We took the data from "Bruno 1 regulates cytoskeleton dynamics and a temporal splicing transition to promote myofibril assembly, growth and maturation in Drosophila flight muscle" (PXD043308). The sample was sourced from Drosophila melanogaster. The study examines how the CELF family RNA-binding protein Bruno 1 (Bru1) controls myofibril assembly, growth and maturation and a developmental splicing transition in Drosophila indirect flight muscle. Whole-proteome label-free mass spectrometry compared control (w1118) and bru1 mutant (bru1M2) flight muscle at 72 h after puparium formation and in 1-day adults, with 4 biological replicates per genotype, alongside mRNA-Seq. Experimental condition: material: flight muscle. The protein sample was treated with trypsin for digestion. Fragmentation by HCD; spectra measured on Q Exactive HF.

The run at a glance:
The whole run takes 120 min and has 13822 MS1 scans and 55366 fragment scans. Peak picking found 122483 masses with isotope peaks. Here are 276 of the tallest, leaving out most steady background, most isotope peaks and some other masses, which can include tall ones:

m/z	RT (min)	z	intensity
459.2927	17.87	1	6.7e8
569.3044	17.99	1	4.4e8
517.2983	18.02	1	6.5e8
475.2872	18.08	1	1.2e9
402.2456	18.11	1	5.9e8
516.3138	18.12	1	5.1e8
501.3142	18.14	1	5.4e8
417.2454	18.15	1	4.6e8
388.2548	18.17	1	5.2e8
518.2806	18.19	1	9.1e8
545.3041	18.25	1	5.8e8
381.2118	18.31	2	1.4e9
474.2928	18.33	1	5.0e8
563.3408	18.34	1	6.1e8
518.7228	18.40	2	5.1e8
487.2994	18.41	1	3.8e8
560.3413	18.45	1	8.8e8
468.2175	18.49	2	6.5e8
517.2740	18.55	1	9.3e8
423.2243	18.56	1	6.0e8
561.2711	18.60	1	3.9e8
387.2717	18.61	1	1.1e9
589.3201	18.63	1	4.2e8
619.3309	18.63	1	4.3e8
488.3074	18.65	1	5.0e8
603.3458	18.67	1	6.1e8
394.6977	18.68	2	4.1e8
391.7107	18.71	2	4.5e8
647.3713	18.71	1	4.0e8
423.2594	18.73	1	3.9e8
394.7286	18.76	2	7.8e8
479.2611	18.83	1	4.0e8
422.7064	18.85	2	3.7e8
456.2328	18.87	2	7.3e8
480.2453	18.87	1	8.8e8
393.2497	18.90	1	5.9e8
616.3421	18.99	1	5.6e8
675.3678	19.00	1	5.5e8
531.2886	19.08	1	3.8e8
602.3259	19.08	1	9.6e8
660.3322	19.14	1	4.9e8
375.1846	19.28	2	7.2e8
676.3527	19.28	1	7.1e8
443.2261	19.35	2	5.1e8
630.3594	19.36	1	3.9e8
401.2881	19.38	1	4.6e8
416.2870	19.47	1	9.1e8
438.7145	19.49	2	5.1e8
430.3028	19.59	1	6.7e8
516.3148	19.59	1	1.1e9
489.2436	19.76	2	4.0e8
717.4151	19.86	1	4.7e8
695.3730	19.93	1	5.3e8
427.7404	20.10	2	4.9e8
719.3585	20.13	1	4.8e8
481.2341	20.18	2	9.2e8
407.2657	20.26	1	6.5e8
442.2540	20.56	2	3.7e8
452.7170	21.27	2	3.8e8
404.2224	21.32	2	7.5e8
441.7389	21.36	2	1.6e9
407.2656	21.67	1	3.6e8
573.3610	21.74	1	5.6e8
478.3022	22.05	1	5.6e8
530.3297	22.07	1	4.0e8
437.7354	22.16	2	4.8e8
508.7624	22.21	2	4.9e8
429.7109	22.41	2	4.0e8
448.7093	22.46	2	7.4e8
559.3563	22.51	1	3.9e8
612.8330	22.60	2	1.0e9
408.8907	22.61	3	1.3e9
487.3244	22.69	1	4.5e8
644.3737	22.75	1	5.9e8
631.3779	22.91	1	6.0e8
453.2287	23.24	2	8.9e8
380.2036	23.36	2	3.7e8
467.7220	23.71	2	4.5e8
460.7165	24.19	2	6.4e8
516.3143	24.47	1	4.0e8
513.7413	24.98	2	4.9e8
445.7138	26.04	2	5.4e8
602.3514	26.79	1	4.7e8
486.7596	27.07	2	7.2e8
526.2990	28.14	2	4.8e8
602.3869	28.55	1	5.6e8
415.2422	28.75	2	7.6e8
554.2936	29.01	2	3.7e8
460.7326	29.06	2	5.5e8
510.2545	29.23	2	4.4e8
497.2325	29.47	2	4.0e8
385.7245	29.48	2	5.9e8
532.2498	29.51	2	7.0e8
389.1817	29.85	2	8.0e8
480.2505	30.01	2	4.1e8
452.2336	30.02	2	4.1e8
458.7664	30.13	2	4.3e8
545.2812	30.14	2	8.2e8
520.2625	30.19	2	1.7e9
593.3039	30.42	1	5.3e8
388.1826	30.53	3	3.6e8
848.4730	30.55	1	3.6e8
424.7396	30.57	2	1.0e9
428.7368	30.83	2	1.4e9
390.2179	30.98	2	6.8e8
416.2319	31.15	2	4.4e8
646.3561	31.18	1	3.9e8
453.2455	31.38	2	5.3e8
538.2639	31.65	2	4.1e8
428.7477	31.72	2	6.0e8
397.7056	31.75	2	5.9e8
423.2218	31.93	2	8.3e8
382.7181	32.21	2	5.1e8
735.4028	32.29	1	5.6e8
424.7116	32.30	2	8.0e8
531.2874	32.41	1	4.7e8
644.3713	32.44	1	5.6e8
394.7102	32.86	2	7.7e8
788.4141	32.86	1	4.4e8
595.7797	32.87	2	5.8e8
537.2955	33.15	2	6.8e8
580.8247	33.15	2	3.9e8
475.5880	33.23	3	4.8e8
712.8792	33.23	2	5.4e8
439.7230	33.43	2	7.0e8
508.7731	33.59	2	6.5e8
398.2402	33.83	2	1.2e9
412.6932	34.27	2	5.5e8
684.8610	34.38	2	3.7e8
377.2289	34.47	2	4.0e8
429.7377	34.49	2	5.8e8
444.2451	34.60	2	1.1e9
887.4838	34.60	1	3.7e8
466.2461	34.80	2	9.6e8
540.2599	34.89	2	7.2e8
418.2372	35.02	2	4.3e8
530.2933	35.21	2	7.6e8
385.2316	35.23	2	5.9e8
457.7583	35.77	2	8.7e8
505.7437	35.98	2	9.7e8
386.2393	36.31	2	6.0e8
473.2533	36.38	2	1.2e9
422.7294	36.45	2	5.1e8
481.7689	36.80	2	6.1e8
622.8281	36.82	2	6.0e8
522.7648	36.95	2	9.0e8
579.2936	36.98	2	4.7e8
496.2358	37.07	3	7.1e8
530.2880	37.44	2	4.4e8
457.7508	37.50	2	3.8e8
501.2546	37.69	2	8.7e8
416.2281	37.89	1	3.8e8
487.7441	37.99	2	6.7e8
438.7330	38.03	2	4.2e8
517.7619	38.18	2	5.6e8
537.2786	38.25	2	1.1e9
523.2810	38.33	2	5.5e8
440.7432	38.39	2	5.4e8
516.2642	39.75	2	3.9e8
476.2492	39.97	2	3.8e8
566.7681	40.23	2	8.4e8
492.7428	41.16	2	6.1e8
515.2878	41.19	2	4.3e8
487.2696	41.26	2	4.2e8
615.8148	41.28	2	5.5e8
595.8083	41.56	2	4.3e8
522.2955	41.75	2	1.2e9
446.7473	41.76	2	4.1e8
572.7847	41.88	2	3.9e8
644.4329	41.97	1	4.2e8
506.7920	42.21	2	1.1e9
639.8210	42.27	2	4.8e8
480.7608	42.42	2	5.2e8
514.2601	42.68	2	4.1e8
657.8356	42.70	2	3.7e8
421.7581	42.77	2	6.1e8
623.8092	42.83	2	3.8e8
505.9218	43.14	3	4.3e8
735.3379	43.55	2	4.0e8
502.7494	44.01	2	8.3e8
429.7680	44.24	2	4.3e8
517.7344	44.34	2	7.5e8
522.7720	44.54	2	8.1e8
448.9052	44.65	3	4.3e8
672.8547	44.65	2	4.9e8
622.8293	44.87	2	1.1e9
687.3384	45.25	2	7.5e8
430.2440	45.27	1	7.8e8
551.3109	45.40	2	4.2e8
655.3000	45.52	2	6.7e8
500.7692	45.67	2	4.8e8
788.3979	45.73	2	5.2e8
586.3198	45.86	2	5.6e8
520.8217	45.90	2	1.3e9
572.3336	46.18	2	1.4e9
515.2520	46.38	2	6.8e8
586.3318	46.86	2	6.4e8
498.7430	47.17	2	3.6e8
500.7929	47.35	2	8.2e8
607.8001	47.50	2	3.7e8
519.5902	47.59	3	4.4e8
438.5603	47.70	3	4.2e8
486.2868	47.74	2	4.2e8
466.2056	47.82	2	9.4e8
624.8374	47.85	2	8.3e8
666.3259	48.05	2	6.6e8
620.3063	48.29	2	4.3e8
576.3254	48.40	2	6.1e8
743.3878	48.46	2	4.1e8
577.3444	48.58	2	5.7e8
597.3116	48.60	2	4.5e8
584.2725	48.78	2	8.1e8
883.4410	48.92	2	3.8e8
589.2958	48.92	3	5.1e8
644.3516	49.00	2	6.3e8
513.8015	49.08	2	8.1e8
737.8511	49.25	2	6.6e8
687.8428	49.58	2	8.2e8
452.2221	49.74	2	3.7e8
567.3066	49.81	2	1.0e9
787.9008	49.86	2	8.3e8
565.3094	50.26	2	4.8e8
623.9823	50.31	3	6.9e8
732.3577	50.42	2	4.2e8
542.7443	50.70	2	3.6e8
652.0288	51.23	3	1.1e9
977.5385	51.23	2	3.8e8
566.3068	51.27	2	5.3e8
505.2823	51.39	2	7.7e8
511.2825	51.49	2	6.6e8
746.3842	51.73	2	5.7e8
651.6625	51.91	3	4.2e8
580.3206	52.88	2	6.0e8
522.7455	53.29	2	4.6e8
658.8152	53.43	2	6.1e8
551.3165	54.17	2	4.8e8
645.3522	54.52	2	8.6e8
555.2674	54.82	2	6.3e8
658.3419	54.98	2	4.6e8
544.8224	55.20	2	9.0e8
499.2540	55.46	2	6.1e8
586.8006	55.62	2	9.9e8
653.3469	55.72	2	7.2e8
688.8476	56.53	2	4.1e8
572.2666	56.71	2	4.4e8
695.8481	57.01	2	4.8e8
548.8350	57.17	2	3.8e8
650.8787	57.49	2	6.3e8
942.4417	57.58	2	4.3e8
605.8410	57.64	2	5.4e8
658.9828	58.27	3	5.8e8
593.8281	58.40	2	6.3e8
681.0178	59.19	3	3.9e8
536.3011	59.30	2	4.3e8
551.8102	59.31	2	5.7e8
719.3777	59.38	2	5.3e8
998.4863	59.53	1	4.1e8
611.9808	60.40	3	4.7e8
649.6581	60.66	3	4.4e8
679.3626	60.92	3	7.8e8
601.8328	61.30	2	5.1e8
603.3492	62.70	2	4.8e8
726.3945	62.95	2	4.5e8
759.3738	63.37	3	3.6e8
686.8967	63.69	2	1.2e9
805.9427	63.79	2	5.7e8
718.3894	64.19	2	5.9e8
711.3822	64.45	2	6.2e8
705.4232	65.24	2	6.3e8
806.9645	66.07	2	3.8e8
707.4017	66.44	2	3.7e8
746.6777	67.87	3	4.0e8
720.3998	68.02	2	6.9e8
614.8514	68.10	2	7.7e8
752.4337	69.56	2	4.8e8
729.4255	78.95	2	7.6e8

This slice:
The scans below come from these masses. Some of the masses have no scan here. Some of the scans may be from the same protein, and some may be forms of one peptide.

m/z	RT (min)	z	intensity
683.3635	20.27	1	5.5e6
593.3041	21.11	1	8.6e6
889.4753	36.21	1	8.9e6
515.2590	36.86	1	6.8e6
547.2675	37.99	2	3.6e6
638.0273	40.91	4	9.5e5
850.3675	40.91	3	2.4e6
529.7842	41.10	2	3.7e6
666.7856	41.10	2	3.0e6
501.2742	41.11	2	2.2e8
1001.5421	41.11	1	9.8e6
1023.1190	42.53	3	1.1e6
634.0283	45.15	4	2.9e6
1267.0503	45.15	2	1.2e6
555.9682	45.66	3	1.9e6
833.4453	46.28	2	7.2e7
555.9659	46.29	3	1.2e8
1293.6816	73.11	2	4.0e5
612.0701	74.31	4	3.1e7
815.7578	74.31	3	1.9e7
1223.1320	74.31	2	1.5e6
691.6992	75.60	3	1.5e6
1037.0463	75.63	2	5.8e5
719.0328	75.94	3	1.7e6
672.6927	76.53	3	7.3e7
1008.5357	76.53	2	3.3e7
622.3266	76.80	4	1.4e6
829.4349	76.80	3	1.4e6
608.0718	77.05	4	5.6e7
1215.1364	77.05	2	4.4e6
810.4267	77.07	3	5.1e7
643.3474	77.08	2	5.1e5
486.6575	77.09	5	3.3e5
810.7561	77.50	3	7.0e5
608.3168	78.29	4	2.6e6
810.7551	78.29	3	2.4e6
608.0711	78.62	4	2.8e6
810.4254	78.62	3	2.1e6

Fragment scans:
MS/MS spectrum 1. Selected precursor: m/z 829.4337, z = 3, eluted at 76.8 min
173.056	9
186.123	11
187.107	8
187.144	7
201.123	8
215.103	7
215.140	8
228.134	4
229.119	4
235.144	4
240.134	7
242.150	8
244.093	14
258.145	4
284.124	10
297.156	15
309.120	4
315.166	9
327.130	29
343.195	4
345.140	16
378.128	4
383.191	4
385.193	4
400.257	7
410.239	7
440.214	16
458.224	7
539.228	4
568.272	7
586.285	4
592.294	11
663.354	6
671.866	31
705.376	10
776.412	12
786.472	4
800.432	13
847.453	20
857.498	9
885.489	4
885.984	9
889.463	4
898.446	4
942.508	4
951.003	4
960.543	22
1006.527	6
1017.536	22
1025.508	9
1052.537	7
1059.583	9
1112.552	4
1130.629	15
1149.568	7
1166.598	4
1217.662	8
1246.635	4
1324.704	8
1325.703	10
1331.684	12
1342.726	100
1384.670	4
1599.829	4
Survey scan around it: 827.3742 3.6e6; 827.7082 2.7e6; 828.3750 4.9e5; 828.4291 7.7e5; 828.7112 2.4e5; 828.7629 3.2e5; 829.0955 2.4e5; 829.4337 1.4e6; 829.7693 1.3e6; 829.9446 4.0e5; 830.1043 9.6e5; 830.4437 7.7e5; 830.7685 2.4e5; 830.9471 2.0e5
Peptide call: DGATLQMGIGSIPDAVLAALHNHK[Carbamidomethyl]
Match confidence: 0.35
Other possibilities: DGATLQMGIGSIPDAVLAALHNH[Carbamidomethyl]K, 0.20; DGATLQMGIGSIPDAVLAALH[Carbamidomethyl]NHK, 0.20
The site of the modification is ambiguous.
Explained peaks (top candidate):
y12 1342.73
y12++ 671.87
b4-H2O 327.13
y8 960.54
y7 847.45
b5-H2O 440.21
b4 345.14
y10 1130.63
b3 244.09
y15++ 800.43
y6 776.41
y1-H2O 186.12
y4 592.29
PDA internal 284.12
y5 705.38
y12-NH3 1325.70
GIGS internal 315.17
b2 173.06
SI internal 201.12
LQ internal 242.15
y12-H2O 1324.70
TL internal 215.14
y1-NH3 187.11
b5 458.22
IGS-H2O internal 240.13
b6-H2O 568.27
TL-CO internal 187.14
y12-NH3++ 663.35
y19-NH3++ 1006.53
TLQ internal 343.20
PDAV internal 383.19
y17++ 885.49
y18-NH3++ 942.51
GIG internal 228.13
y18++ 951.00
IGS internal 258.15
b6 586.29

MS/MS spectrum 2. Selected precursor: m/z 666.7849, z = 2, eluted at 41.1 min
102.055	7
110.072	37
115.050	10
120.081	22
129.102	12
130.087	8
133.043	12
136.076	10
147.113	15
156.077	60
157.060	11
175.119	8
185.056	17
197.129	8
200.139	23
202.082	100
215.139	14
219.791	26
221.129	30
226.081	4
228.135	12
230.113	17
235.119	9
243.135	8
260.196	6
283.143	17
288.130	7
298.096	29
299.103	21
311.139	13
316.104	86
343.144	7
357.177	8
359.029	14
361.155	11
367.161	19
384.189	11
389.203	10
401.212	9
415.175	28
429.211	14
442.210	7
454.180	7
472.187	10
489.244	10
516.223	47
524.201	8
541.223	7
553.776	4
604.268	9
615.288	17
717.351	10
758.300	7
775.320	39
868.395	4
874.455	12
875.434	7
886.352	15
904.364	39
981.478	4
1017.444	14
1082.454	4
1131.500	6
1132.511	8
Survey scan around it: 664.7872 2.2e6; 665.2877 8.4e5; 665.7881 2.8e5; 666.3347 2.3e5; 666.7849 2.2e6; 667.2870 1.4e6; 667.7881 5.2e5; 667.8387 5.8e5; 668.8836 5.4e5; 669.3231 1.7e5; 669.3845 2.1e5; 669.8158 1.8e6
Peptide call: SNNLEC[Carbamidomethyl]VTVC[Carbamidomethyl]H
Match confidence: 0.99
Explained peaks:
b2 202.08
y2 316.10
y1 156.08
y4 516.22
y7 904.36
y6 775.32
imm. H 110.07
y2-H2O 298.10
y3 415.18
NL-CO internal 200.14
b3-NH3 299.10
b2-NH3 185.06
y5 615.29
y7-H2O 886.35
LE-CO internal 215.14
y8 1017.44
b4 429.21
imm. C(cam) 133.04
NL internal 228.14
C[Carbamidomethyl]VT internal 361.16
a4 401.21
y9 iso1 1132.51
NLE internal 357.18
LE internal 243.14
C[Carbamidomethyl]VT-H2O internal 343.14
b5-NH3 541.22
a3 288.13
imm. E 102.06
y9 1131.50

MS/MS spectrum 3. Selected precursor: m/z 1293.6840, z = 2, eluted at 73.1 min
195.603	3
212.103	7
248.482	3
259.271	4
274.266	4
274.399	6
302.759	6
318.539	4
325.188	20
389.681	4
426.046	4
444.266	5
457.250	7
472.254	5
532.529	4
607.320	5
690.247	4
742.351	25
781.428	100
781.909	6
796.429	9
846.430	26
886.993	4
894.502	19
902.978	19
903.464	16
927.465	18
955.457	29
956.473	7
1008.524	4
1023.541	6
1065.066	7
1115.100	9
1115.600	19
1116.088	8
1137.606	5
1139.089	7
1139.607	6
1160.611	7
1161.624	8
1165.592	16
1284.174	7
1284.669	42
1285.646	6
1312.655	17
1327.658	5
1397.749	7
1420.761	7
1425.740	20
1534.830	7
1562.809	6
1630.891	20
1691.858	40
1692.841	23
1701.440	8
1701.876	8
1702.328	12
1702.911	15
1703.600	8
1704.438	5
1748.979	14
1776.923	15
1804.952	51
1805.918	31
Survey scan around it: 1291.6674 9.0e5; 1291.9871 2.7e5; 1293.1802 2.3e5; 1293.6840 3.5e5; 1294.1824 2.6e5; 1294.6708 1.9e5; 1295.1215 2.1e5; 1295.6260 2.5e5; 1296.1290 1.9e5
Peptide call: AVADGRGDNVPIFLHEIPNLFYK isolated at M+1
Match confidence: 0.99
Explained peaks:
y6 781.43
b17 1804.95
prec-NH3++ 1284.67
b16 1691.86
b10 955.46
b16++ 846.43
b8 742.35
b14 1425.74
IPN internal 325.19
y13 1630.89
b17++ 902.98
y19++ iso1 1115.60
y7 894.50
a10 927.47
b13 1312.66
b12 1165.59
y19++ 1115.10
y9 iso1 1161.62
b20++ 1065.07
y3 457.25
y9 1160.61
PN internal 212.10
prec-H2O++ 1284.17
a14 1397.75
y11 1420.76
y8 1023.54
b15 1562.81
b15++ 781.91
PNLF internal 472.25
a12 1137.61
b19++ 1008.52

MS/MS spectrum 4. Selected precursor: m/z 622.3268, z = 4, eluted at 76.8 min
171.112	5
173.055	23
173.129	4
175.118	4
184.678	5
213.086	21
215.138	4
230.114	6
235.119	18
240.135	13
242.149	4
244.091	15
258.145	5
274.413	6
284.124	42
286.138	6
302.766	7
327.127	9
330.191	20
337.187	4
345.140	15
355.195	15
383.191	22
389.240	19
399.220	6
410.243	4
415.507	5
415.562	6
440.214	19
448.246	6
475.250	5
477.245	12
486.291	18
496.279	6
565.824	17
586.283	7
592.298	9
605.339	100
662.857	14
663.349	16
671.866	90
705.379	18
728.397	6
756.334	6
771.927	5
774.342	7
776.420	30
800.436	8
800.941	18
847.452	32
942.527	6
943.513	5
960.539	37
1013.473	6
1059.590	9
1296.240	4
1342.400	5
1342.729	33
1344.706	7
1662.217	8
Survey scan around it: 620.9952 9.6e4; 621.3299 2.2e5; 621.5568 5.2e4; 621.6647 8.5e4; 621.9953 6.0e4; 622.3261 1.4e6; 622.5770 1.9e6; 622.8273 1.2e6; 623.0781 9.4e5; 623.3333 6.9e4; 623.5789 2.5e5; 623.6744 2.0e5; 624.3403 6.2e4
Peptide call: DGATLQMGIGSIPDAVLAALH[Carbamidomethyl]NHK
Match confidence: 0.35
Other possibilities: DGATLQMGIGSIPDAVLAALHNH[Carbamidomethyl]K, 0.35; DGATLQMGIGSIPDAVLAALHNHK[Carbamidomethyl], 0.05
The site of the modification is ambiguous.
Explained peaks (top candidate):
y12++ 671.87
PDA internal 284.12
y8 960.54
y12 1342.73
y7 847.45
y6 776.42
b2 173.06
PDAV internal 383.19
PD internal 213.09
b5-H2O 440.21
y5 705.38
y10++ 565.82
y12-NH3++ 663.35
GSIP internal 355.20
b3 244.09
b4 345.14
y12-H2O++ 662.86
IGS-H2O internal 240.14
y4 592.30
y9 1059.59
b4-H2O 327.13
y15++ 800.44
b6 586.28
b8 774.34
b8-H2O 756.33
y13++ 728.40
PDAVL internal 496.28
b11-H2O 1013.47
y12+++ 448.25
DAV internal 286.14
GAT internal 230.11
IGS internal 258.15
y8-NH3 943.51
y14++ 771.93
GI internal 171.11
TL internal 215.14
LQ internal 242.15

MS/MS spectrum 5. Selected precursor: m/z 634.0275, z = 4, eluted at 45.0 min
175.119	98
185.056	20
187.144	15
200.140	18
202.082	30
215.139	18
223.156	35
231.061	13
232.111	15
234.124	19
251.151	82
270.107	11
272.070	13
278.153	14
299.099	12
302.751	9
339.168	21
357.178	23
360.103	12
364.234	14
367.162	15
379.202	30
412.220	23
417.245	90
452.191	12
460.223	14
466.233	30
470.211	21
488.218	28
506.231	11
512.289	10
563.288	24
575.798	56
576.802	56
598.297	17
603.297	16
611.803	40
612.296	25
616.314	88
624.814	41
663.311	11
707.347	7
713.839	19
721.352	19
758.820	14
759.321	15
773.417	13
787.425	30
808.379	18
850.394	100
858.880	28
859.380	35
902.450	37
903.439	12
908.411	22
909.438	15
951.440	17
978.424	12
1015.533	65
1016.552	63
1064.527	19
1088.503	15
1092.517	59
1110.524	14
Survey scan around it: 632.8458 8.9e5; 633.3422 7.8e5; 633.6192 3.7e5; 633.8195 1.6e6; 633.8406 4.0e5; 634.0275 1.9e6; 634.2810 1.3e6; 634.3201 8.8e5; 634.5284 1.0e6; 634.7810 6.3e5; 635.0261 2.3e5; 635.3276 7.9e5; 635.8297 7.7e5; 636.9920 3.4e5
Peptide call: SNNLEC[Carbamidomethyl]VTVC[Carbamidomethyl]HMHTEGPGEYAK
Match confidence: 0.90
Explained peaks:
y8 850.39
y15++ iso1 859.38
b2 202.08
y15++ 858.88
y16++ 908.41
b2-NH3 185.06
y7 721.35
y2-H2O 200.14
y9 951.44
y13++ iso1 759.32
y10 1088.50
y13++ 758.82
b3-NH3 299.10

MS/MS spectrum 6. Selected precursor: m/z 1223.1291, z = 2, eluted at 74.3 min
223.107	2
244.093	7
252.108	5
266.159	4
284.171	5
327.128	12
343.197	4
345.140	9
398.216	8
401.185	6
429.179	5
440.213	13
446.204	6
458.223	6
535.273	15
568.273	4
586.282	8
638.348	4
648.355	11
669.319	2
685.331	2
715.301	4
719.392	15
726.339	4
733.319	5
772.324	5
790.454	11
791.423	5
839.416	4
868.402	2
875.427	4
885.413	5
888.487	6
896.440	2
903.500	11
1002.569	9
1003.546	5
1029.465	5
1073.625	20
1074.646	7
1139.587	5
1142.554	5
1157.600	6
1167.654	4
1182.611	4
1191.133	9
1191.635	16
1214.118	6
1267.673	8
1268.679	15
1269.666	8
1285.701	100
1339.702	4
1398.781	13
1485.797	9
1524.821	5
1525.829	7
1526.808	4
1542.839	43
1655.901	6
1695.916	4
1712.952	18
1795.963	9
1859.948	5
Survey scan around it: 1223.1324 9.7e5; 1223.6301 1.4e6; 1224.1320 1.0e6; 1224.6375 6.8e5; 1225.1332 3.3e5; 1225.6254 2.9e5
Peptide call: DGATLQM[Oxidation]GIGSIPDAVLAALHNHK
Match confidence: 0.99
Explained peaks:
y12 1285.70
y15 1542.84
y10 1073.63
y17 1712.95
prec-CH4SO++ iso1 1191.64
y4 535.27
y12-NH3 1268.68
y6 719.39
b5-H2O 440.21
y13 1398.78
b4-H2O 327.13
y5 648.36
prec-CH4SO++ 1191.13
y14 1485.80
b4 345.14
y9 1002.57
y12-H2O 1267.67
b6 586.28
y3 398.22
y15-NH3 1525.83
b3 244.09
b5 458.22
prec-H2O++ 1214.12
LQM[Oxidation]G internal 446.20
y16 1655.90
b9-H2O 885.41
y15-H2O 1524.82
b7 733.32
b11-H2O 1029.47
HN internal 252.11
b12-H2O 1142.55
y2 284.17
b8-H2O 772.32
TLQ internal 343.20
b6-H2O 568.27
y17-NH3 1695.92
y2-H2O 266.16
b8-CH4SO 726.34
b7-H2O 715.30
b7-CH4SO 669.32
b10-CH4SO 896.44

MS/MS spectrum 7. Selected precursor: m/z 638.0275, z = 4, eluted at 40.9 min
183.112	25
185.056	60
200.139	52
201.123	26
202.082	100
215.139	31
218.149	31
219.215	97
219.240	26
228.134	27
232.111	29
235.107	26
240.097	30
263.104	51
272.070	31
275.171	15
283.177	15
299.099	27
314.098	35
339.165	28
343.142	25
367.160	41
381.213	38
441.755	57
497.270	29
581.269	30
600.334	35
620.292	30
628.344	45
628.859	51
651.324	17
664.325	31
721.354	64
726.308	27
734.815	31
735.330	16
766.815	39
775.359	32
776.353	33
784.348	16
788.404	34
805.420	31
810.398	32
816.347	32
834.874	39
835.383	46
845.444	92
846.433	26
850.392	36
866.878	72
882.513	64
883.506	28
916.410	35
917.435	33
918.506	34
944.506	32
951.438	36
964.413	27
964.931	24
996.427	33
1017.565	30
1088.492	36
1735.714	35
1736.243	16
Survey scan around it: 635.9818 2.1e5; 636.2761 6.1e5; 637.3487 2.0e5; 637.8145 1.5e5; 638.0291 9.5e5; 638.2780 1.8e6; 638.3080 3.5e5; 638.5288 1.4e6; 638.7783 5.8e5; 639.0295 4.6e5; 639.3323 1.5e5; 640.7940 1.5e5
Compared with scan 5, the neutral mass is about 16.00 Da heavier. The peaks in common include that scan's b2, y7, y8, y9 and y10. Moved by the same mass, divided by the ion's charge: scan 5's y13++ to 766.82, y15++ to 866.88, y16++ to 916.41.
Peptide call: SNNLEC[Carbamidomethyl]VTVC[Carbamidomethyl]HM[Oxidation]HTEGPGEYAK
Match confidence: 0.99
Explained peaks:
b2 202.08
y15++ 866.88
y7 721.35
b2-NH3 185.06
y2-H2O 200.14
y15-CH4SO++ iso1 835.38
y15-CH4SO++ 834.87
y13++ 766.82
y3 381.21
y9 951.44
y10 1088.49
y8 850.39
y16++ 916.41
y17++ 996.43
y14++ 816.35
y2 218.15
y13-CH4SO++ 734.82
y6 664.33
b3-NH3 299.10
y2-NH3 201.12
y14-CH4SO++ 784.35

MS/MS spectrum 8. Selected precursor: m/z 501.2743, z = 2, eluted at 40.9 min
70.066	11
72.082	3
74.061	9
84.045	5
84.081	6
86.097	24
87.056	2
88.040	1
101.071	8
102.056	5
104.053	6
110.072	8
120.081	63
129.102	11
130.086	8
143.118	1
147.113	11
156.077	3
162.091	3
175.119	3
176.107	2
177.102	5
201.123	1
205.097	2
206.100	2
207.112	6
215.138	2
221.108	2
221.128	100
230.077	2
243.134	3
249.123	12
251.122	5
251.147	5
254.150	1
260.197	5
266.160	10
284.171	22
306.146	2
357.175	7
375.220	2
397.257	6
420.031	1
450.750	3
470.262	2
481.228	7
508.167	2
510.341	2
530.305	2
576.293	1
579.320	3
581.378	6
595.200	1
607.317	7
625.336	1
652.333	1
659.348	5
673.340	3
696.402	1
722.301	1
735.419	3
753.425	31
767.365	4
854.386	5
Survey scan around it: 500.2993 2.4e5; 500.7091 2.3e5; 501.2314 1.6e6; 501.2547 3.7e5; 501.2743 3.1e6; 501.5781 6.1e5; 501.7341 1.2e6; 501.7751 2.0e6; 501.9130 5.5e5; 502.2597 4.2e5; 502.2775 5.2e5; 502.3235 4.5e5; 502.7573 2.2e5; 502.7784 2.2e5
Peptide call: TFGDAIIHK
Match confidence: 0.99
Explained peaks:
a2 221.13
imm. F 120.08
y7 753.43
imm. L/I 86.10
y2 284.17
b2 249.12
y1 147.11
y1-H2O 129.10
y2-H2O 266.16
a1 74.06
imm. H 110.07
y1-NH3 130.09
GDAI internal 357.18
y3 397.26
y5 581.38
imm. K-NH3 84.08
FG-CO internal 177.10
y8++ 450.75
y7-H2O 735.42
y4 510.34
b3 306.15
FG internal 205.10
imm. D 88.04
y6 696.40

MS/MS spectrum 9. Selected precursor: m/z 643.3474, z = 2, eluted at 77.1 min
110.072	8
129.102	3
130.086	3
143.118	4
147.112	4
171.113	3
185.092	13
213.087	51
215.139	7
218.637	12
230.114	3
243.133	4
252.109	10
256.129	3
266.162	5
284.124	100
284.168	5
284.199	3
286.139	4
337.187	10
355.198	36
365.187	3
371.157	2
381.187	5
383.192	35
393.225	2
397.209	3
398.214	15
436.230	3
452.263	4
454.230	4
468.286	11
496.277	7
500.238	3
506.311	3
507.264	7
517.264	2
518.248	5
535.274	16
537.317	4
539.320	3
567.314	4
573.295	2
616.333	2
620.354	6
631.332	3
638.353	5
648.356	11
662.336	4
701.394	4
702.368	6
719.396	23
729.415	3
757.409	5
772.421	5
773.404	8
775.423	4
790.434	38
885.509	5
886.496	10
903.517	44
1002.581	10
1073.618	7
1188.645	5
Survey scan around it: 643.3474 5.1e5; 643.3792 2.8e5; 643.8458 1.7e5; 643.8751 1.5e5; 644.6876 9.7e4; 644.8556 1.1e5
Compared with scan 6, the neutral mass is about 1159.56 Da lighter. Shared peaks include scan 6's y2, y3, y4, y5, y6, y9 and y10.
Peptide call: PDAVLAALHNHK
Match confidence: 0.90
Explained peaks:
b3 284.12
b2 213.09
y8 903.52
y7 790.43
a4 355.20
b4 383.19
y6 719.40
y4 535.27
y3 398.21
a2 185.09
y5 648.36
y8-NH3 886.50
y9 1002.58
HN internal 252.11
y7-NH3 773.40
imm. H 110.07
b5 496.28
y10 1073.62
y6-NH3 702.37
y2-H2O 266.16
y4-NH3 518.25
b7 638.35
y2 284.17
y11 1188.65
y3-NH3 381.19
DAV internal 286.14
b6 567.31
AV-CO internal 143.12
y1 147.11
y10++ 537.32
y8++ 452.26
y1-H2O 129.10
b4-H2O 365.19
y1-NH3 130.09
a6 539.32
AV internal 171.11
ALHN internal 436.23
a3 256.13
AVL internal 284.20
y5-NH3 631.33
AALH internal 393.23
y4-H2O 517.26

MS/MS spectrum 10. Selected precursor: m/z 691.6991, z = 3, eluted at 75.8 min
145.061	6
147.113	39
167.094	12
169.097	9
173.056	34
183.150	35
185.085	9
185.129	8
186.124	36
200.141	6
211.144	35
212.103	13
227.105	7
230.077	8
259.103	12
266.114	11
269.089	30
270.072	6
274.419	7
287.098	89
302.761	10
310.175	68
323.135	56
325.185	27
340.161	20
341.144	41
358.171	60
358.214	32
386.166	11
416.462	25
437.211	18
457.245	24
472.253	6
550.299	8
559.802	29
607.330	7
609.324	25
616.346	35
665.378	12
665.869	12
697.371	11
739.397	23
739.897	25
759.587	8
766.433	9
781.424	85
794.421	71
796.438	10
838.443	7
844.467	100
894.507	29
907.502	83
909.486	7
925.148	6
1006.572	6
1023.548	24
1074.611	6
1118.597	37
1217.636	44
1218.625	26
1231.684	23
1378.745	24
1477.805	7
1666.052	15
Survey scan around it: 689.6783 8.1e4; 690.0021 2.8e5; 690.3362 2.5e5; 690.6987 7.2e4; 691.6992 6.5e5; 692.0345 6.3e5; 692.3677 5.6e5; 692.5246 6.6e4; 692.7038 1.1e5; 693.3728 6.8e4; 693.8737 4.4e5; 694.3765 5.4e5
Peptide call: GDNVPIFLH[Carbamidomethyl]EIPNLFYK
Match confidence: 0.90
Explained peaks:
y13++ 844.47
b3 287.10
y6 781.42
PIFLH[Carbamidomethyl]E internal 794.42
y2 310.18
a4 358.17
y9 1217.64
y1 147.11
PI internal 211.14
PI-CO internal 183.15
b2 173.06
PIF internal 358.21
b3-H2O 269.09
y7 894.51
IPN internal 325.19
y9++ 609.32
y11++ iso1 739.90
y8 1023.55
y3 457.25
y11++ 739.40
PN internal 212.10
a3 259.10
PIFLH[Carbamidomethyl] internal 665.38
y10++ 665.87
b4 386.17
DN internal 230.08
LH[Carbamidomethyl]EI internal 550.30
y11 1477.81
b8-H2O 838.44
PNLF internal 472.25
a2 145.06
b3-NH3 270.07

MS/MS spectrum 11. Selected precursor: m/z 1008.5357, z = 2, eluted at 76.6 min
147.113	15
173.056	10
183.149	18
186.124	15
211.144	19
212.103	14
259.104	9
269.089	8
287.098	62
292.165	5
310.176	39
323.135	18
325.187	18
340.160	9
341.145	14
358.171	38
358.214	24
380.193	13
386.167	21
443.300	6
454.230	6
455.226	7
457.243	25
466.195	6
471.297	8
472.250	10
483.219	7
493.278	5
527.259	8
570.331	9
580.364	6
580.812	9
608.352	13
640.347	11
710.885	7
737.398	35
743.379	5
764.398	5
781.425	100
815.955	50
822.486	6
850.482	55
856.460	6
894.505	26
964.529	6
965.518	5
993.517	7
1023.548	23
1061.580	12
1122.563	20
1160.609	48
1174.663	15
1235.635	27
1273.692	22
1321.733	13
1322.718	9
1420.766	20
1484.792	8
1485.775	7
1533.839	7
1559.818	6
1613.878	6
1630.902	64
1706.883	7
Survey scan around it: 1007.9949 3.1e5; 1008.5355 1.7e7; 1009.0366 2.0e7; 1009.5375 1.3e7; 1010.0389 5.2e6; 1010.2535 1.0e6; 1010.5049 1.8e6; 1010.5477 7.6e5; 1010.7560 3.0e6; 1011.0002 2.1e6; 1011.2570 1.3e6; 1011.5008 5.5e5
Relative to scan 10, this peptide measures about 57.02 Da lighter. Recurring here: scan 10's b3, b4, y1, y2, y3, y6, y7 and y8. Shifted by that mass, divided by the ion's charge: that scan's y9 to 1160.61, y9++ to 580.81, y11 to 1420.77, y11++ to 710.89, y13++ to 815.96.
Peptide call: GDNVPIFLHEIPNLFYK
Match confidence: 0.99
Explained peaks:
y6 781.43
y13 1630.90
b3 287.10
y13++ 815.96
y9 1160.61
y2 310.18
a4 358.17
PIFLHE internal 737.40
b11 1235.64
y7 894.51
y3 457.24
PIF internal 358.21
y8 1023.55
y10 1273.69
b4 386.17
b10 1122.56
y11 1420.77
PI internal 211.14
PI-CO internal 183.15
IPN internal 325.19
y1 147.11
PN internal 212.10
LHE internal 380.19
PIFLH internal 608.35
b2 173.06
y4 570.33
a3 259.10
y9++ 580.81
b3-H2O 269.09
FLHE internal 527.26
PIFL internal 471.30
a5 455.23
y11++ 710.89
b9 993.52
y12 1533.84
b5 483.22
b15 1706.88
b14 1559.82
y13-NH3 1613.88
b8 856.46
b5-NH3 466.20
EIPN internal 454.23
a9 965.52
y2-H2O 292.17
LHEI internal 493.28
y6-NH3 764.40
b7 743.38

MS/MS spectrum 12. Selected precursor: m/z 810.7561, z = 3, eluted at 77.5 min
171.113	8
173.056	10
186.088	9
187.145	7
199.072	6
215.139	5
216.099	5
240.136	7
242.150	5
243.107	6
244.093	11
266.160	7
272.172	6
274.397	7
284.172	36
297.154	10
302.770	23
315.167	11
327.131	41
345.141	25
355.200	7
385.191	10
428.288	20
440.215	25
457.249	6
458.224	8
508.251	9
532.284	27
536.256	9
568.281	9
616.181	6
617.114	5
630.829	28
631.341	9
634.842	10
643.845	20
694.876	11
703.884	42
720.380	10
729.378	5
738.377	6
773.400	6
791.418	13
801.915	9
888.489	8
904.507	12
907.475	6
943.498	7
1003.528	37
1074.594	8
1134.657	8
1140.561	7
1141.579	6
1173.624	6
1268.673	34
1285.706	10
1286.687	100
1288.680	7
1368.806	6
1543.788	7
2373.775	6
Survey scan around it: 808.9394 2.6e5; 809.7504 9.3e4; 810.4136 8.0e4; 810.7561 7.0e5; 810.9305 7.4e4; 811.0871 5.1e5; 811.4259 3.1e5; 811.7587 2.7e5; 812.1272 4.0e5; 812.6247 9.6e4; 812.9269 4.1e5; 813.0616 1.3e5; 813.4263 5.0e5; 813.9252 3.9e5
Relative to scan 6, this peptide measures about 15.00 Da lighter. The peaks in common include that scan's b3, b4, b5 and y2.
Peptide call: DGATLQMGIGSIPDAVLAALHN[Deamidated]HK
Match confidence: 0.90
Explained peaks:
y12 1286.69
b4-H2O 327.13
y2 284.17
y12-H2O 1268.67
b5-H2O 440.22
b4 345.14
y12++ 643.85
y7 791.42
y8 904.51
GIGS internal 315.17
b3 244.09
b2 173.06
y12-H2O++ 634.84
y6 720.38
y4 536.26
GI internal 171.11
b5 458.22
GSIP internal 355.20
y2-H2O 266.16
TL-CO internal 187.15
a3 216.10
TL internal 215.14
LQ internal 242.15

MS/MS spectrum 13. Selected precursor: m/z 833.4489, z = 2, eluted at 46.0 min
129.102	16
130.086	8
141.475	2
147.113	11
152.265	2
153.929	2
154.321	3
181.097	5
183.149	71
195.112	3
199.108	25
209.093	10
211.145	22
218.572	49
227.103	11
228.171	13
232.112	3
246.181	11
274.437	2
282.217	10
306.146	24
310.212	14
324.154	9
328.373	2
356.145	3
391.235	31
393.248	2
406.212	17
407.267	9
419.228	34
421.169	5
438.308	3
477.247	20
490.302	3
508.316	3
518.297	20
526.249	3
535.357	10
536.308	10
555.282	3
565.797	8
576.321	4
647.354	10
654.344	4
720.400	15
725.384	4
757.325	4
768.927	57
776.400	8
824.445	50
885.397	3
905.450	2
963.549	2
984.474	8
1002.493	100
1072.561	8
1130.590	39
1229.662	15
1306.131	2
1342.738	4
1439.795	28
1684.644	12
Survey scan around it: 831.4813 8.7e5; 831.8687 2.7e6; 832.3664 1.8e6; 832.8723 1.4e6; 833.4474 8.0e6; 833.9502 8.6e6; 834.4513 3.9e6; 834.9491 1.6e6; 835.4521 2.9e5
Peptide call: EPPIVKPEEAVAC[Carbamidomethyl]VK
Match confidence: 0.99
Explained peaks:
y9 1002.49
PI-CO internal 183.15
y14++ 768.93
prec-H2O++ 824.45
y10 1130.59
b4-H2O 419.23
y13 1439.80
a2 199.11
b3-H2O 306.15
PI internal 211.15
b5-H2O 518.30
y4 477.25
y3 406.21
y1-H2O 129.10
y13++ 720.40
y11 1229.66
PIV internal 310.21
y2-H2O 228.17
y2 246.18
y1 147.11
b2 227.10
b5 536.31
PPIVK internal 535.36
y6 647.35
b2-H2O 209.09
b3 324.15
PPIV internal 407.27
y1-NH3 130.09
y7 776.40
y9-H2O 984.47
b10-H2O 1072.56
y10++ 565.80
y12 1342.74
y5 576.32
PEEAV internal 526.25
PIVK internal 438.31
a5 508.32
PEE internal 356.15
PP internal 195.11

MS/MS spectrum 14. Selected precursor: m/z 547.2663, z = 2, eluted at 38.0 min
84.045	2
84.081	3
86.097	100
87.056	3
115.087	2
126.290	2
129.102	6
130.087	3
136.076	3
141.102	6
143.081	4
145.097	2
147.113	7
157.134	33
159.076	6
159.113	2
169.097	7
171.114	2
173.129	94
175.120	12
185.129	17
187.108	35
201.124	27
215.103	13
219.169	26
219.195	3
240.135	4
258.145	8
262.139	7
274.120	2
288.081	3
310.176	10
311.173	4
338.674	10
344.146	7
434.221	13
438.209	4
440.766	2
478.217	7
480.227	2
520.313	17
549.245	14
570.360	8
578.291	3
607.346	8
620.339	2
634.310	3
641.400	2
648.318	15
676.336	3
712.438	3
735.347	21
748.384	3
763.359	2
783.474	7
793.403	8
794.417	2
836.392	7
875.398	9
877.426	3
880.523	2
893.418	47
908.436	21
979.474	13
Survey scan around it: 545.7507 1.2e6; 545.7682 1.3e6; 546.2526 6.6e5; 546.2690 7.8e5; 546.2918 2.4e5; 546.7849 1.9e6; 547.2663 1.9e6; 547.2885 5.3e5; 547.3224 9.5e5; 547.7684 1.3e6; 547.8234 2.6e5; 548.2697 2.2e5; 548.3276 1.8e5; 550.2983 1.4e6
Peptide call: SLGTSVDC[Carbamidomethyl]VR
Match confidence: 0.99
Explained peaks:
imm. L/I 86.10
a2 173.13
y8 893.42
SV internal 187.11
b2 201.12
y6 735.35
y5 648.32
y4 549.25
VD internal 215.10
y3 434.22
y1 175.12
y8-H2O 875.40
b3 258.15
y7 836.39
SV-H2O internal 169.10
GT internal 159.08
b3-H2O 240.14
y8-H2O++ 438.21
LG internal 171.11
SV-CO internal 159.11

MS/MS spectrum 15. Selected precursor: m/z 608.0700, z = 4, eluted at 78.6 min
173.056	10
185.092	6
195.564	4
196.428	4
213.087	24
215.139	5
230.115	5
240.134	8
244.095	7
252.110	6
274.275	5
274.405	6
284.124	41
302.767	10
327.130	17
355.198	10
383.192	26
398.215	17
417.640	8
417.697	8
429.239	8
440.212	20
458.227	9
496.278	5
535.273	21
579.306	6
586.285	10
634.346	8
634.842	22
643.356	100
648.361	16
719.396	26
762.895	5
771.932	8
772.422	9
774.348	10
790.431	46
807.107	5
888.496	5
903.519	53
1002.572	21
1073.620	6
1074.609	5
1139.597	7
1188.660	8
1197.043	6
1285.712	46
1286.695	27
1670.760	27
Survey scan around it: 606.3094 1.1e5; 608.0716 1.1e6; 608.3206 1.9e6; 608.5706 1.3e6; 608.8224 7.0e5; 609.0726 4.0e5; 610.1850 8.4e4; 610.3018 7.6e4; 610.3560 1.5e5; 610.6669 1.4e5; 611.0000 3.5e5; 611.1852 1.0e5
Relative to scan 12, this peptide measures about 1.00 Da lighter. Shared peaks include scan 12's b2, b3 and b5. Shifted by that mass: scan 12's y4 to 535.27, y6 to 719.40, y7 to 790.43, y8 to 903.52, y12 to 1285.71.
Peptide call: DGATLQMGIGSIPDAVLAALHNHK
Match confidence: 0.99
Explained peaks:
y12++ 643.36
y8 903.52
y12 1285.71
y7 790.43
PDA internal 284.12
PDAV internal 383.19
y6 719.40
PD internal 213.09
y12-NH3++ 634.84
y4 535.27
b5-H2O 440.21
y3 398.22
b4-H2O 327.13
y5 648.36
GSIP internal 355.20
b2 173.06
b8 774.35
b6 586.29
b5 458.23
y12+++ 429.24
y12-H2O++ 634.35
y11 1188.66
y15++ 771.93
b3 244.10
PD-CO internal 185.09
HN internal 252.11
y10 1073.62
GAT internal 230.12
PDAVL internal 496.28
TL internal 215.14

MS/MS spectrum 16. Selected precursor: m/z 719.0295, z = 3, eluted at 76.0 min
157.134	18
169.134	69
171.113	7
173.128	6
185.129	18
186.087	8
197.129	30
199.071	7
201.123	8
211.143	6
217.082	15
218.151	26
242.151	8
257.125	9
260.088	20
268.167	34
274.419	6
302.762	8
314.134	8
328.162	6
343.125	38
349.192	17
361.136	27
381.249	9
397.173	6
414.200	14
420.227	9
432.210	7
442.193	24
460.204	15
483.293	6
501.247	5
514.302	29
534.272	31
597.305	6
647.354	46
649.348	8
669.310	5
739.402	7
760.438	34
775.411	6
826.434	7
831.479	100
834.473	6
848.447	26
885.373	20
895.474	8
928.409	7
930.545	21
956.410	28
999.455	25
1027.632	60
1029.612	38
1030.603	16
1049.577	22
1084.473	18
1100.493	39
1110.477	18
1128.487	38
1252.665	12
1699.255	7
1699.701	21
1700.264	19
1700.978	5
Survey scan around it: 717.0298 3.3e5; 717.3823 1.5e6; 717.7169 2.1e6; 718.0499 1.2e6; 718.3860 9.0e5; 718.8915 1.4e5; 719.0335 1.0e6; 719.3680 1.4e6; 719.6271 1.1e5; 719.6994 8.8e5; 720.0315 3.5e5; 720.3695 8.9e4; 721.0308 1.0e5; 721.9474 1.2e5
Peptide call: unassigned

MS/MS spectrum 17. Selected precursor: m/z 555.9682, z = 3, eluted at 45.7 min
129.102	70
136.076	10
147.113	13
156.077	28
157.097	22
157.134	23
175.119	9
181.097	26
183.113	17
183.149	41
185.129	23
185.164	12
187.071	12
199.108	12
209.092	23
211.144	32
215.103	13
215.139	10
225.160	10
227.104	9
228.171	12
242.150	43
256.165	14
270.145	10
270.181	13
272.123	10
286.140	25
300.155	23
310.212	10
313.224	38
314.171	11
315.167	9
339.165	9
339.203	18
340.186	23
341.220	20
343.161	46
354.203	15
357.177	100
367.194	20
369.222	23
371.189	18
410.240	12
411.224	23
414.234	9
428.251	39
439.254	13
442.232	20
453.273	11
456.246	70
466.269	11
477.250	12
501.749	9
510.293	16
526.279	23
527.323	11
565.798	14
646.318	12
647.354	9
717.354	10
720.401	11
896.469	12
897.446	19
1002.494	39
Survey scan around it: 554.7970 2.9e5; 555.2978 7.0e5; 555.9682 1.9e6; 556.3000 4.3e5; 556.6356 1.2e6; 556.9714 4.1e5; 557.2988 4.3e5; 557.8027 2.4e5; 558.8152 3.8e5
The same neutral mass as scan 13, at another charge and at about the same time. The peaks in common include scan 13's b2, y1, y4, y6, y9, y10++ and y13++.
Peptide call: EPPIVKPEEAVAC[Carbamidomethyl]VK
Match confidence: 0.90
Explained peaks:
y1-H2O 129.10
y9 1002.49
b2-H2O 209.09
y10++ 565.80
y1 147.11
a2 199.11
y4 477.25
y2-H2O 228.17
y13++ 720.40
b2 227.10
y6 647.35
y9++ 501.75

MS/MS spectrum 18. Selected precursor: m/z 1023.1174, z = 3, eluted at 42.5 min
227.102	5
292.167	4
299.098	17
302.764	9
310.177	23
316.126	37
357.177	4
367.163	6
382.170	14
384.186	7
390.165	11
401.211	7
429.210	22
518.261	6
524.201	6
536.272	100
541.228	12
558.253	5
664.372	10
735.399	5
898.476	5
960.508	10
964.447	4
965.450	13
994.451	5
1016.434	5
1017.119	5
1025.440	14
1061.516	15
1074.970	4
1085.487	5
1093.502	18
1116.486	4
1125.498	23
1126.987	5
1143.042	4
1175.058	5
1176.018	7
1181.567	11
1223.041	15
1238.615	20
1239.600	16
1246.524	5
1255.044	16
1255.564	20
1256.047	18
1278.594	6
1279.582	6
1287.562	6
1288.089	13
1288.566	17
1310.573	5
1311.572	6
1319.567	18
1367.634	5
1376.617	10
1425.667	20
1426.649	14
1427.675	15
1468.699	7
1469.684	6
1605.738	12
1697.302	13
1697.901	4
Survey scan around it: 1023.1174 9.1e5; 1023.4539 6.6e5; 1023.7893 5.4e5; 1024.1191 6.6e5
Peptide call: SNNLEC[Carbamidomethyl]VTVC[Carbamidomethyl]HM[Oxidation]HTEGPGEYAKPEYK isolated at M+1
Match confidence: 0.99
Explained peaks:
y4 536.27
b3 316.13
y2 310.18
y19++ 1125.50
b4 429.21
y11 1238.62
y22++ 1319.57
y19-CH4SO++ 1093.50
b3-NH3 299.10
y21++ 1255.04
y17++ 1025.44
y14 1605.74
b5-NH3 541.23
PEY internal 390.17
y10 1181.57
y5 664.37
y13 1468.70
y4-H2O 518.26
y6 735.40
prec-NH3+++ 1017.12
b5 558.25
y17-H2O++ 1016.43
PE internal 227.10
y21-NH3++ 1246.52
y20++ 1175.06
y22-H2O++ 1310.57
y12 1367.63
y7 898.48
y19-H2O++ 1116.49
y2-H2O 292.17
y20-CH4SO++ 1143.04
NLE internal 357.18
y18++ 1074.97

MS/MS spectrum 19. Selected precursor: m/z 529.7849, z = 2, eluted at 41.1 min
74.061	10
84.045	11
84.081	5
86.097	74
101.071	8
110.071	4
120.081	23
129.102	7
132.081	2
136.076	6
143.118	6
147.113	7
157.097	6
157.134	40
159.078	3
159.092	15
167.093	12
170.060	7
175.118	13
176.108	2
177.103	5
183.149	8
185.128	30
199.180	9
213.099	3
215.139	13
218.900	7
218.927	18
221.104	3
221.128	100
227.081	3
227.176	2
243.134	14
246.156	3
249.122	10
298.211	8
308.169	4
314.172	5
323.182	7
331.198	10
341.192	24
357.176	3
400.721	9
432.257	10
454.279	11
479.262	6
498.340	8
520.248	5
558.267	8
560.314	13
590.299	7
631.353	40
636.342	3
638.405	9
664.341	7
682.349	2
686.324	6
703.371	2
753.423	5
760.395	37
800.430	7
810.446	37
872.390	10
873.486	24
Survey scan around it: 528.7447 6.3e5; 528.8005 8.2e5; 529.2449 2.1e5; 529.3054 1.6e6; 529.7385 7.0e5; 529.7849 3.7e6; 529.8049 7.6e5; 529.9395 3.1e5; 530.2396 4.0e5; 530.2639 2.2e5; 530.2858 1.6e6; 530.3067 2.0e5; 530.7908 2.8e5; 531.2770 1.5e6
Against scan 8, the neutral mass is about 57.02 Da heavier. The peaks in common include that scan's b2 and y1. Shifted by that mass: scan 8's y2 to 341.19, y3 to 454.28, y5 to 638.41, y6 to 753.42, y7 to 810.45.
Peptide call: TFGDAIIH[Carbamidomethyl]K
Match confidence: 0.90
Explained peaks:
a2 221.13
imm. L/I 86.10
y7 810.45
y2 341.19
imm. F 120.08
y3 454.28
b2 249.12
a1 74.06
y5 638.41
AII internal 298.21
y2-H2O 323.18
y1-H2O 129.10
y1 147.11
y8++ 479.26
imm. K-NH3 84.08
y6 753.42
imm. H 110.07
GDAI internal 357.18

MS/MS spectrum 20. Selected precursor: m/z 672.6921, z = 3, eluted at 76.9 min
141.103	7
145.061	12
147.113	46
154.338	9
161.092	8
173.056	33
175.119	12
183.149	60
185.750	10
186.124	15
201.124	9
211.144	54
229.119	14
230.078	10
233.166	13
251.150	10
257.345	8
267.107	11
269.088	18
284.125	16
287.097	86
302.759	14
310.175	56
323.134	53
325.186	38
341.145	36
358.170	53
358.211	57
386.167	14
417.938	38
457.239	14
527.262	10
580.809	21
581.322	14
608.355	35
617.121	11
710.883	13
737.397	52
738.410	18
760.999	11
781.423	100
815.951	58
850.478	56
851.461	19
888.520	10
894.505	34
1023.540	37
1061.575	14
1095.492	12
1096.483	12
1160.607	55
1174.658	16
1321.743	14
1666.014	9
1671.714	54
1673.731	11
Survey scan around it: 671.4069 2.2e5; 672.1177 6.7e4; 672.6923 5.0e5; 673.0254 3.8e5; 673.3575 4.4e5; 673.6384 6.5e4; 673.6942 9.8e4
Same neutral mass as scan 11, at another charge and at about the same time. Recurring here: that scan's y3, y6, y7, y8, y9, y9++, y11++ and y13++.
Peptide call: GDNVPIFLHEIPNLFYK
Match confidence: 0.99
Explained peaks:
y6 781.42
b3 287.10
y13++ 815.95
PIF internal 358.21
y2 310.18
y9 1160.61
a4 358.17
PIFLHE internal 737.40
y1 147.11
IPN internal 325.19
y8 1023.54
PIFLH internal 608.36
y7 894.51
b2 173.06
y9++ 580.81
b3-H2O 269.09
b4 386.17
y3 457.24
y11++ 710.88
a2 145.06
FLHE internal 527.26

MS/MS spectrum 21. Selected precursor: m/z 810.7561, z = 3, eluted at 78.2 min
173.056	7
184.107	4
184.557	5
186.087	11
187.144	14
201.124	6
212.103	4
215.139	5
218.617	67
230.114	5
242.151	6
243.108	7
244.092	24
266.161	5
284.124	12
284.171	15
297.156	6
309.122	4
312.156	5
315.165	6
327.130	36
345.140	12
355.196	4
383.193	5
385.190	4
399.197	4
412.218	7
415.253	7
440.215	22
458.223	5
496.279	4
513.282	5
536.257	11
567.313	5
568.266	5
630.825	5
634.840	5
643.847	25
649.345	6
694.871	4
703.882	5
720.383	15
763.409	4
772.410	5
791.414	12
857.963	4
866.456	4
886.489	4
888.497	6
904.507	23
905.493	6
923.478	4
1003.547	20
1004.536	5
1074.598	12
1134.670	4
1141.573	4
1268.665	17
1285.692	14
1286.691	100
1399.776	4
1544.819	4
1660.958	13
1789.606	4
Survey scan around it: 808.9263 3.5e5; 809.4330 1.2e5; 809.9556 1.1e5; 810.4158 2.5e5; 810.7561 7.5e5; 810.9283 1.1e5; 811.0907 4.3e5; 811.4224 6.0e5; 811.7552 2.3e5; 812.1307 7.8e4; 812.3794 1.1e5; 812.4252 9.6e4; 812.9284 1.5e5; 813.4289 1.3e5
Same precursor as scan 12. Recurring here: that scan's b5, y2, y4, y6, y7, y8, y12 and y12++.
Peptide call: DGATLQMGIGSIPDAVLAALHN[Deamidated]HK
Match confidence: 0.99
Explained peaks:
y12 1286.69
b4-H2O 327.13
y12++ 643.85
b3 244.09
y8 904.51
b5-H2O 440.22
y12-H2O 1268.67
y6 720.38
y2 284.17
TL-CO internal 187.14
b4 345.14
PDA internal 284.12
y7 791.41
y10 1074.60
y4 536.26
b2 173.06
y5 649.35
GIGS internal 315.17
SI internal 201.12
LQ internal 242.15
b5 458.22
PDAV internal 383.19
TL internal 215.14
y15++ 772.41
GAT internal 230.11
y2-H2O 266.16
PDAVLA internal 567.31
y12-H2O++ 634.84
b6-H2O 568.27
y13 1399.78
GSIP internal 355.20
y15-H2O++ 763.41
PDAVL internal 496.28
y3 399.20
GAT-H2O internal 212.10

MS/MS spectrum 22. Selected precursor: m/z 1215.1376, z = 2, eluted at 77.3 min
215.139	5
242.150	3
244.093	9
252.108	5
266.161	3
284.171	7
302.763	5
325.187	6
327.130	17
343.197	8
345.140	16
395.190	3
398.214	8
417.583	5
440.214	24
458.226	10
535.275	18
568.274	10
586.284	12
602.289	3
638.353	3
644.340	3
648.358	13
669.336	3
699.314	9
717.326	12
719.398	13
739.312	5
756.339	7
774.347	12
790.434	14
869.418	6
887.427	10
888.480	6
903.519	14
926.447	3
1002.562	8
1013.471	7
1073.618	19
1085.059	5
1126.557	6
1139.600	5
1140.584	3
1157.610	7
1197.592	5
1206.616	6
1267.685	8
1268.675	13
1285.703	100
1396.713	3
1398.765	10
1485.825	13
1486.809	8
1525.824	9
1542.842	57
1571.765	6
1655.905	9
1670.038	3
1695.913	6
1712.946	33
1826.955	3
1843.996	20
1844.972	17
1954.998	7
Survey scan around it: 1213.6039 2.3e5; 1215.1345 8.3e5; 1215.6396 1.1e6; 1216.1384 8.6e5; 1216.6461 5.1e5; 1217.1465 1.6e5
Same neutral mass as scan 15, at another charge. Recurring here: scan 15's y3, y4, y5, y6, y7, y8, y10 and y12.
Peptide call: DGATLQMGIGSIPDAVLAALHNHK
Match confidence: 0.99
Explained peaks:
y12 1285.70
y15 1542.84
y17 1712.95
b5-H2O 440.21
y18 1844.00
y10 1073.62
y4 535.28
b4-H2O 327.13
b4 345.14
y7 790.43
y8 903.52
y6 719.40
y5 648.36
y14 1485.83
y12-NH3 1268.68
b6 586.28
b8 774.35
b7 717.33
b5 458.23
b9 887.43
b6-H2O 568.27
b7-H2O 699.31
y16 1655.91
y15-NH3 1525.82
b3 244.09
y3 398.21
TLQ internal 343.20
y12-H2O 1267.69
b11-H2O 1013.47
y23++ 1157.61
y19-NH3 1955.00
b8-H2O 756.34
y2 284.17
b12-H2O 1126.56
y17-NH3 1695.91
b9-H2O 869.42
TLQ-H2O internal 325.19
prec-NH3++ 1206.62
HN internal 252.11
TL internal 215.14
b10-H2O 926.45
y18-NH3 1826.96
LQ internal 242.15
y2-H2O 266.16

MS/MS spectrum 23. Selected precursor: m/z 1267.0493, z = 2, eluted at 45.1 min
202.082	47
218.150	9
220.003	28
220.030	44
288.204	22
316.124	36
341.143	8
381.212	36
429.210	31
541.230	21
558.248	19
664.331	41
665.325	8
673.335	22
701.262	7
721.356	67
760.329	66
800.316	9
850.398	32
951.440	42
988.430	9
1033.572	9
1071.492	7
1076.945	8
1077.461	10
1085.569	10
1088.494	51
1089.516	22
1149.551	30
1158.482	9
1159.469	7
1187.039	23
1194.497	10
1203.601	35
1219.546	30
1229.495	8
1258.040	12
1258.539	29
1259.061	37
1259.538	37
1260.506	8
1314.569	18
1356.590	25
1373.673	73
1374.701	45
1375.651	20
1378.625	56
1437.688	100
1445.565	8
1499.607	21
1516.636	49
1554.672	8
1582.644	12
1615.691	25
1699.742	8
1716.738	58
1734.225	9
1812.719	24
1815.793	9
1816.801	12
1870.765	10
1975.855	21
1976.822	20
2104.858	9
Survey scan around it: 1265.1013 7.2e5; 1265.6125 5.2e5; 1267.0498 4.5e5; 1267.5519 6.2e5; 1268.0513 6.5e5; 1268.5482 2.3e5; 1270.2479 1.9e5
Same neutral mass as scan 5, in a different charge state and at about the same time. The peaks in common include that scan's b2, y7, y8, y9 and y10.
Peptide call: SNNLEC[Carbamidomethyl]VTVC[Carbamidomethyl]HMHTEGPGEYAK
Match confidence: 0.99
Explained peaks:
y7 721.36
y15 1716.74
y10 1088.49
y13 1516.64
b2 202.08
y9 951.44
y6 664.33
y3 381.21
b3 316.12
y8 850.40
b4 429.21
y11 1219.55
prec-NH3++ 1258.54
y12 1356.59
y14 1615.69
b15 1812.72
y13-NH3 1499.61
b5-NH3 541.23
y17 1975.86
b5 558.25
b11 1314.57
b13 1582.64
y16 iso1 1816.80
prec-H2O++ 1258.04
y18 2104.86
b7-NH3 800.32
y17++ 988.43
y16 1815.79
y2 218.15
b20++ 1158.48
b19++ 1076.95
EGPG internal 341.14
y15-NH3 1699.74
b10-H2O 1159.47
y10-NH3 1071.49
b6-NH3 701.26

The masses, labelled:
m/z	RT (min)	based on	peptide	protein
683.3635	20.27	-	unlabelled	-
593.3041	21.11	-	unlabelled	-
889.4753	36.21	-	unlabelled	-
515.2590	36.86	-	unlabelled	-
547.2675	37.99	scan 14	SLGTSVDC[Carbamidomethyl]VR	GM14349p (Q9VAC1)
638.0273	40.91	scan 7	SNNLEC[Carbamidomethyl]VTVC[Carbamidomethyl]HM[Oxidation]HTEGPGEYAK	GM14349p (Q9VAC1)
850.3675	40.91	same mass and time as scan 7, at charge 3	SNNLEC[Carbamidomethyl]VTVC[Carbamidomethyl]HM[Oxidation]HTEGPGEYAK	GM14349p (Q9VAC1)
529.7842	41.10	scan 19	TFGDAIIH[Carbamidomethyl]K	GM14349p (Q9VAC1)
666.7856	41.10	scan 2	SNNLEC[Carbamidomethyl]VTVC[Carbamidomethyl]H	GM14349p (Q9VAC1)
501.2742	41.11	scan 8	TFGDAIIHK	GM14349p (Q9VAC1)
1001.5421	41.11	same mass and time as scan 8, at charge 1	TFGDAIIHK	GM14349p (Q9VAC1)
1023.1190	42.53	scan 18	SNNLEC[Carbamidomethyl]VTVC[Carbamidomethyl]HM[Oxidation]HTEGPGEYAKPEYK isolated at M+1	GM14349p (Q9VAC1)
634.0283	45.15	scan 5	SNNLEC[Carbamidomethyl]VTVC[Carbamidomethyl]HMHTEGPGEYAK	GM14349p (Q9VAC1)
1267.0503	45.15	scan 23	SNNLEC[Carbamidomethyl]VTVC[Carbamidomethyl]HMHTEGPGEYAK	GM14349p (Q9VAC1)
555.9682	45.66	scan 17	EPPIVKPEEAVAC[Carbamidomethyl]VK	GM14349p (Q9VAC1)
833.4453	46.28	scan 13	EPPIVKPEEAVAC[Carbamidomethyl]VK	GM14349p (Q9VAC1)
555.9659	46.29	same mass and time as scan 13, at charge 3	EPPIVKPEEAVAC[Carbamidomethyl]VK	GM14349p (Q9VAC1)
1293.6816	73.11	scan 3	AVADGRGDNVPIFLHEIPNLFYK isolated at M+1	GM14349p (Q9VAC1)
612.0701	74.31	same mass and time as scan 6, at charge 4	DGATLQM[Oxidation]GIGSIPDAVLAALHNHK	GM14349p (Q9VAC1)
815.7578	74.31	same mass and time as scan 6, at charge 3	DGATLQM[Oxidation]GIGSIPDAVLAALHNHK	GM14349p (Q9VAC1)
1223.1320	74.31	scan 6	DGATLQM[Oxidation]GIGSIPDAVLAALHNHK	GM14349p (Q9VAC1)
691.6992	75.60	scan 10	GDNVPIFLH[Carbamidomethyl]EIPNLFYK	GM14349p (Q9VAC1)
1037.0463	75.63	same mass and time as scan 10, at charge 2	GDNVPIFLH[Carbamidomethyl]EIPNLFYK	GM14349p (Q9VAC1)
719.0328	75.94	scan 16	unlabelled	-
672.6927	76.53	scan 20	GDNVPIFLHEIPNLFYK	GM14349p (Q9VAC1)
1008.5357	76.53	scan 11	GDNVPIFLHEIPNLFYK	GM14349p (Q9VAC1)
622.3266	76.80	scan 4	DGATLQMGIGSIPDAVLAALH[Carbamidomethyl]NHK (only a guess)	GM14349p (Q9VAC1), if the peptide is right
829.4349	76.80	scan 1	DGATLQMGIGSIPDAVLAALHNHK[Carbamidomethyl] (only a guess)	GM14349p (Q9VAC1), if the peptide is right
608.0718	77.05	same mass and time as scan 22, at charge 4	DGATLQMGIGSIPDAVLAALHNHK	GM14349p (Q9VAC1)
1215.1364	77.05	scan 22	DGATLQMGIGSIPDAVLAALHNHK	GM14349p (Q9VAC1)
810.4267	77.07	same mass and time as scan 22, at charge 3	DGATLQMGIGSIPDAVLAALHNHK	GM14349p (Q9VAC1)
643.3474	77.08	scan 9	PDAVLAALHNHK	GM14349p (Q9VAC1)
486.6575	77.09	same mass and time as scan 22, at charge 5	DGATLQMGIGSIPDAVLAALHNHK	GM14349p (Q9VAC1)
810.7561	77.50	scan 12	DGATLQMGIGSIPDAVLAALHN[Deamidated]HK	GM14349p (Q9VAC1)
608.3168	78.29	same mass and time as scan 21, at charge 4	DGATLQMGIGSIPDAVLAALHN[Deamidated]HK	GM14349p (Q9VAC1)
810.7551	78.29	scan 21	DGATLQMGIGSIPDAVLAALHN[Deamidated]HK	GM14349p (Q9VAC1)
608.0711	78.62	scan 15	DGATLQMGIGSIPDAVLAALHNHK	GM14349p (Q9VAC1)
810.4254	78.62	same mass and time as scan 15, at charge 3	DGATLQMGIGSIPDAVLAALHNHK	GM14349p (Q9VAC1)

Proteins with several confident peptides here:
- Scans 2, 3, 5, 6, 7, 8, 9, 10, 11, 12, 13, 14, 15, 17, 18, 19, 20, 21, 22 and 23: 10 peptides of GM14349p (anon-WO0153538.36, Q9VAC1). These scans cover residues 45-59, 86-111, 128-150, 172-181, 201-209 and 248-271 of its 477 residues. Scans 1 and 4 may belong here too.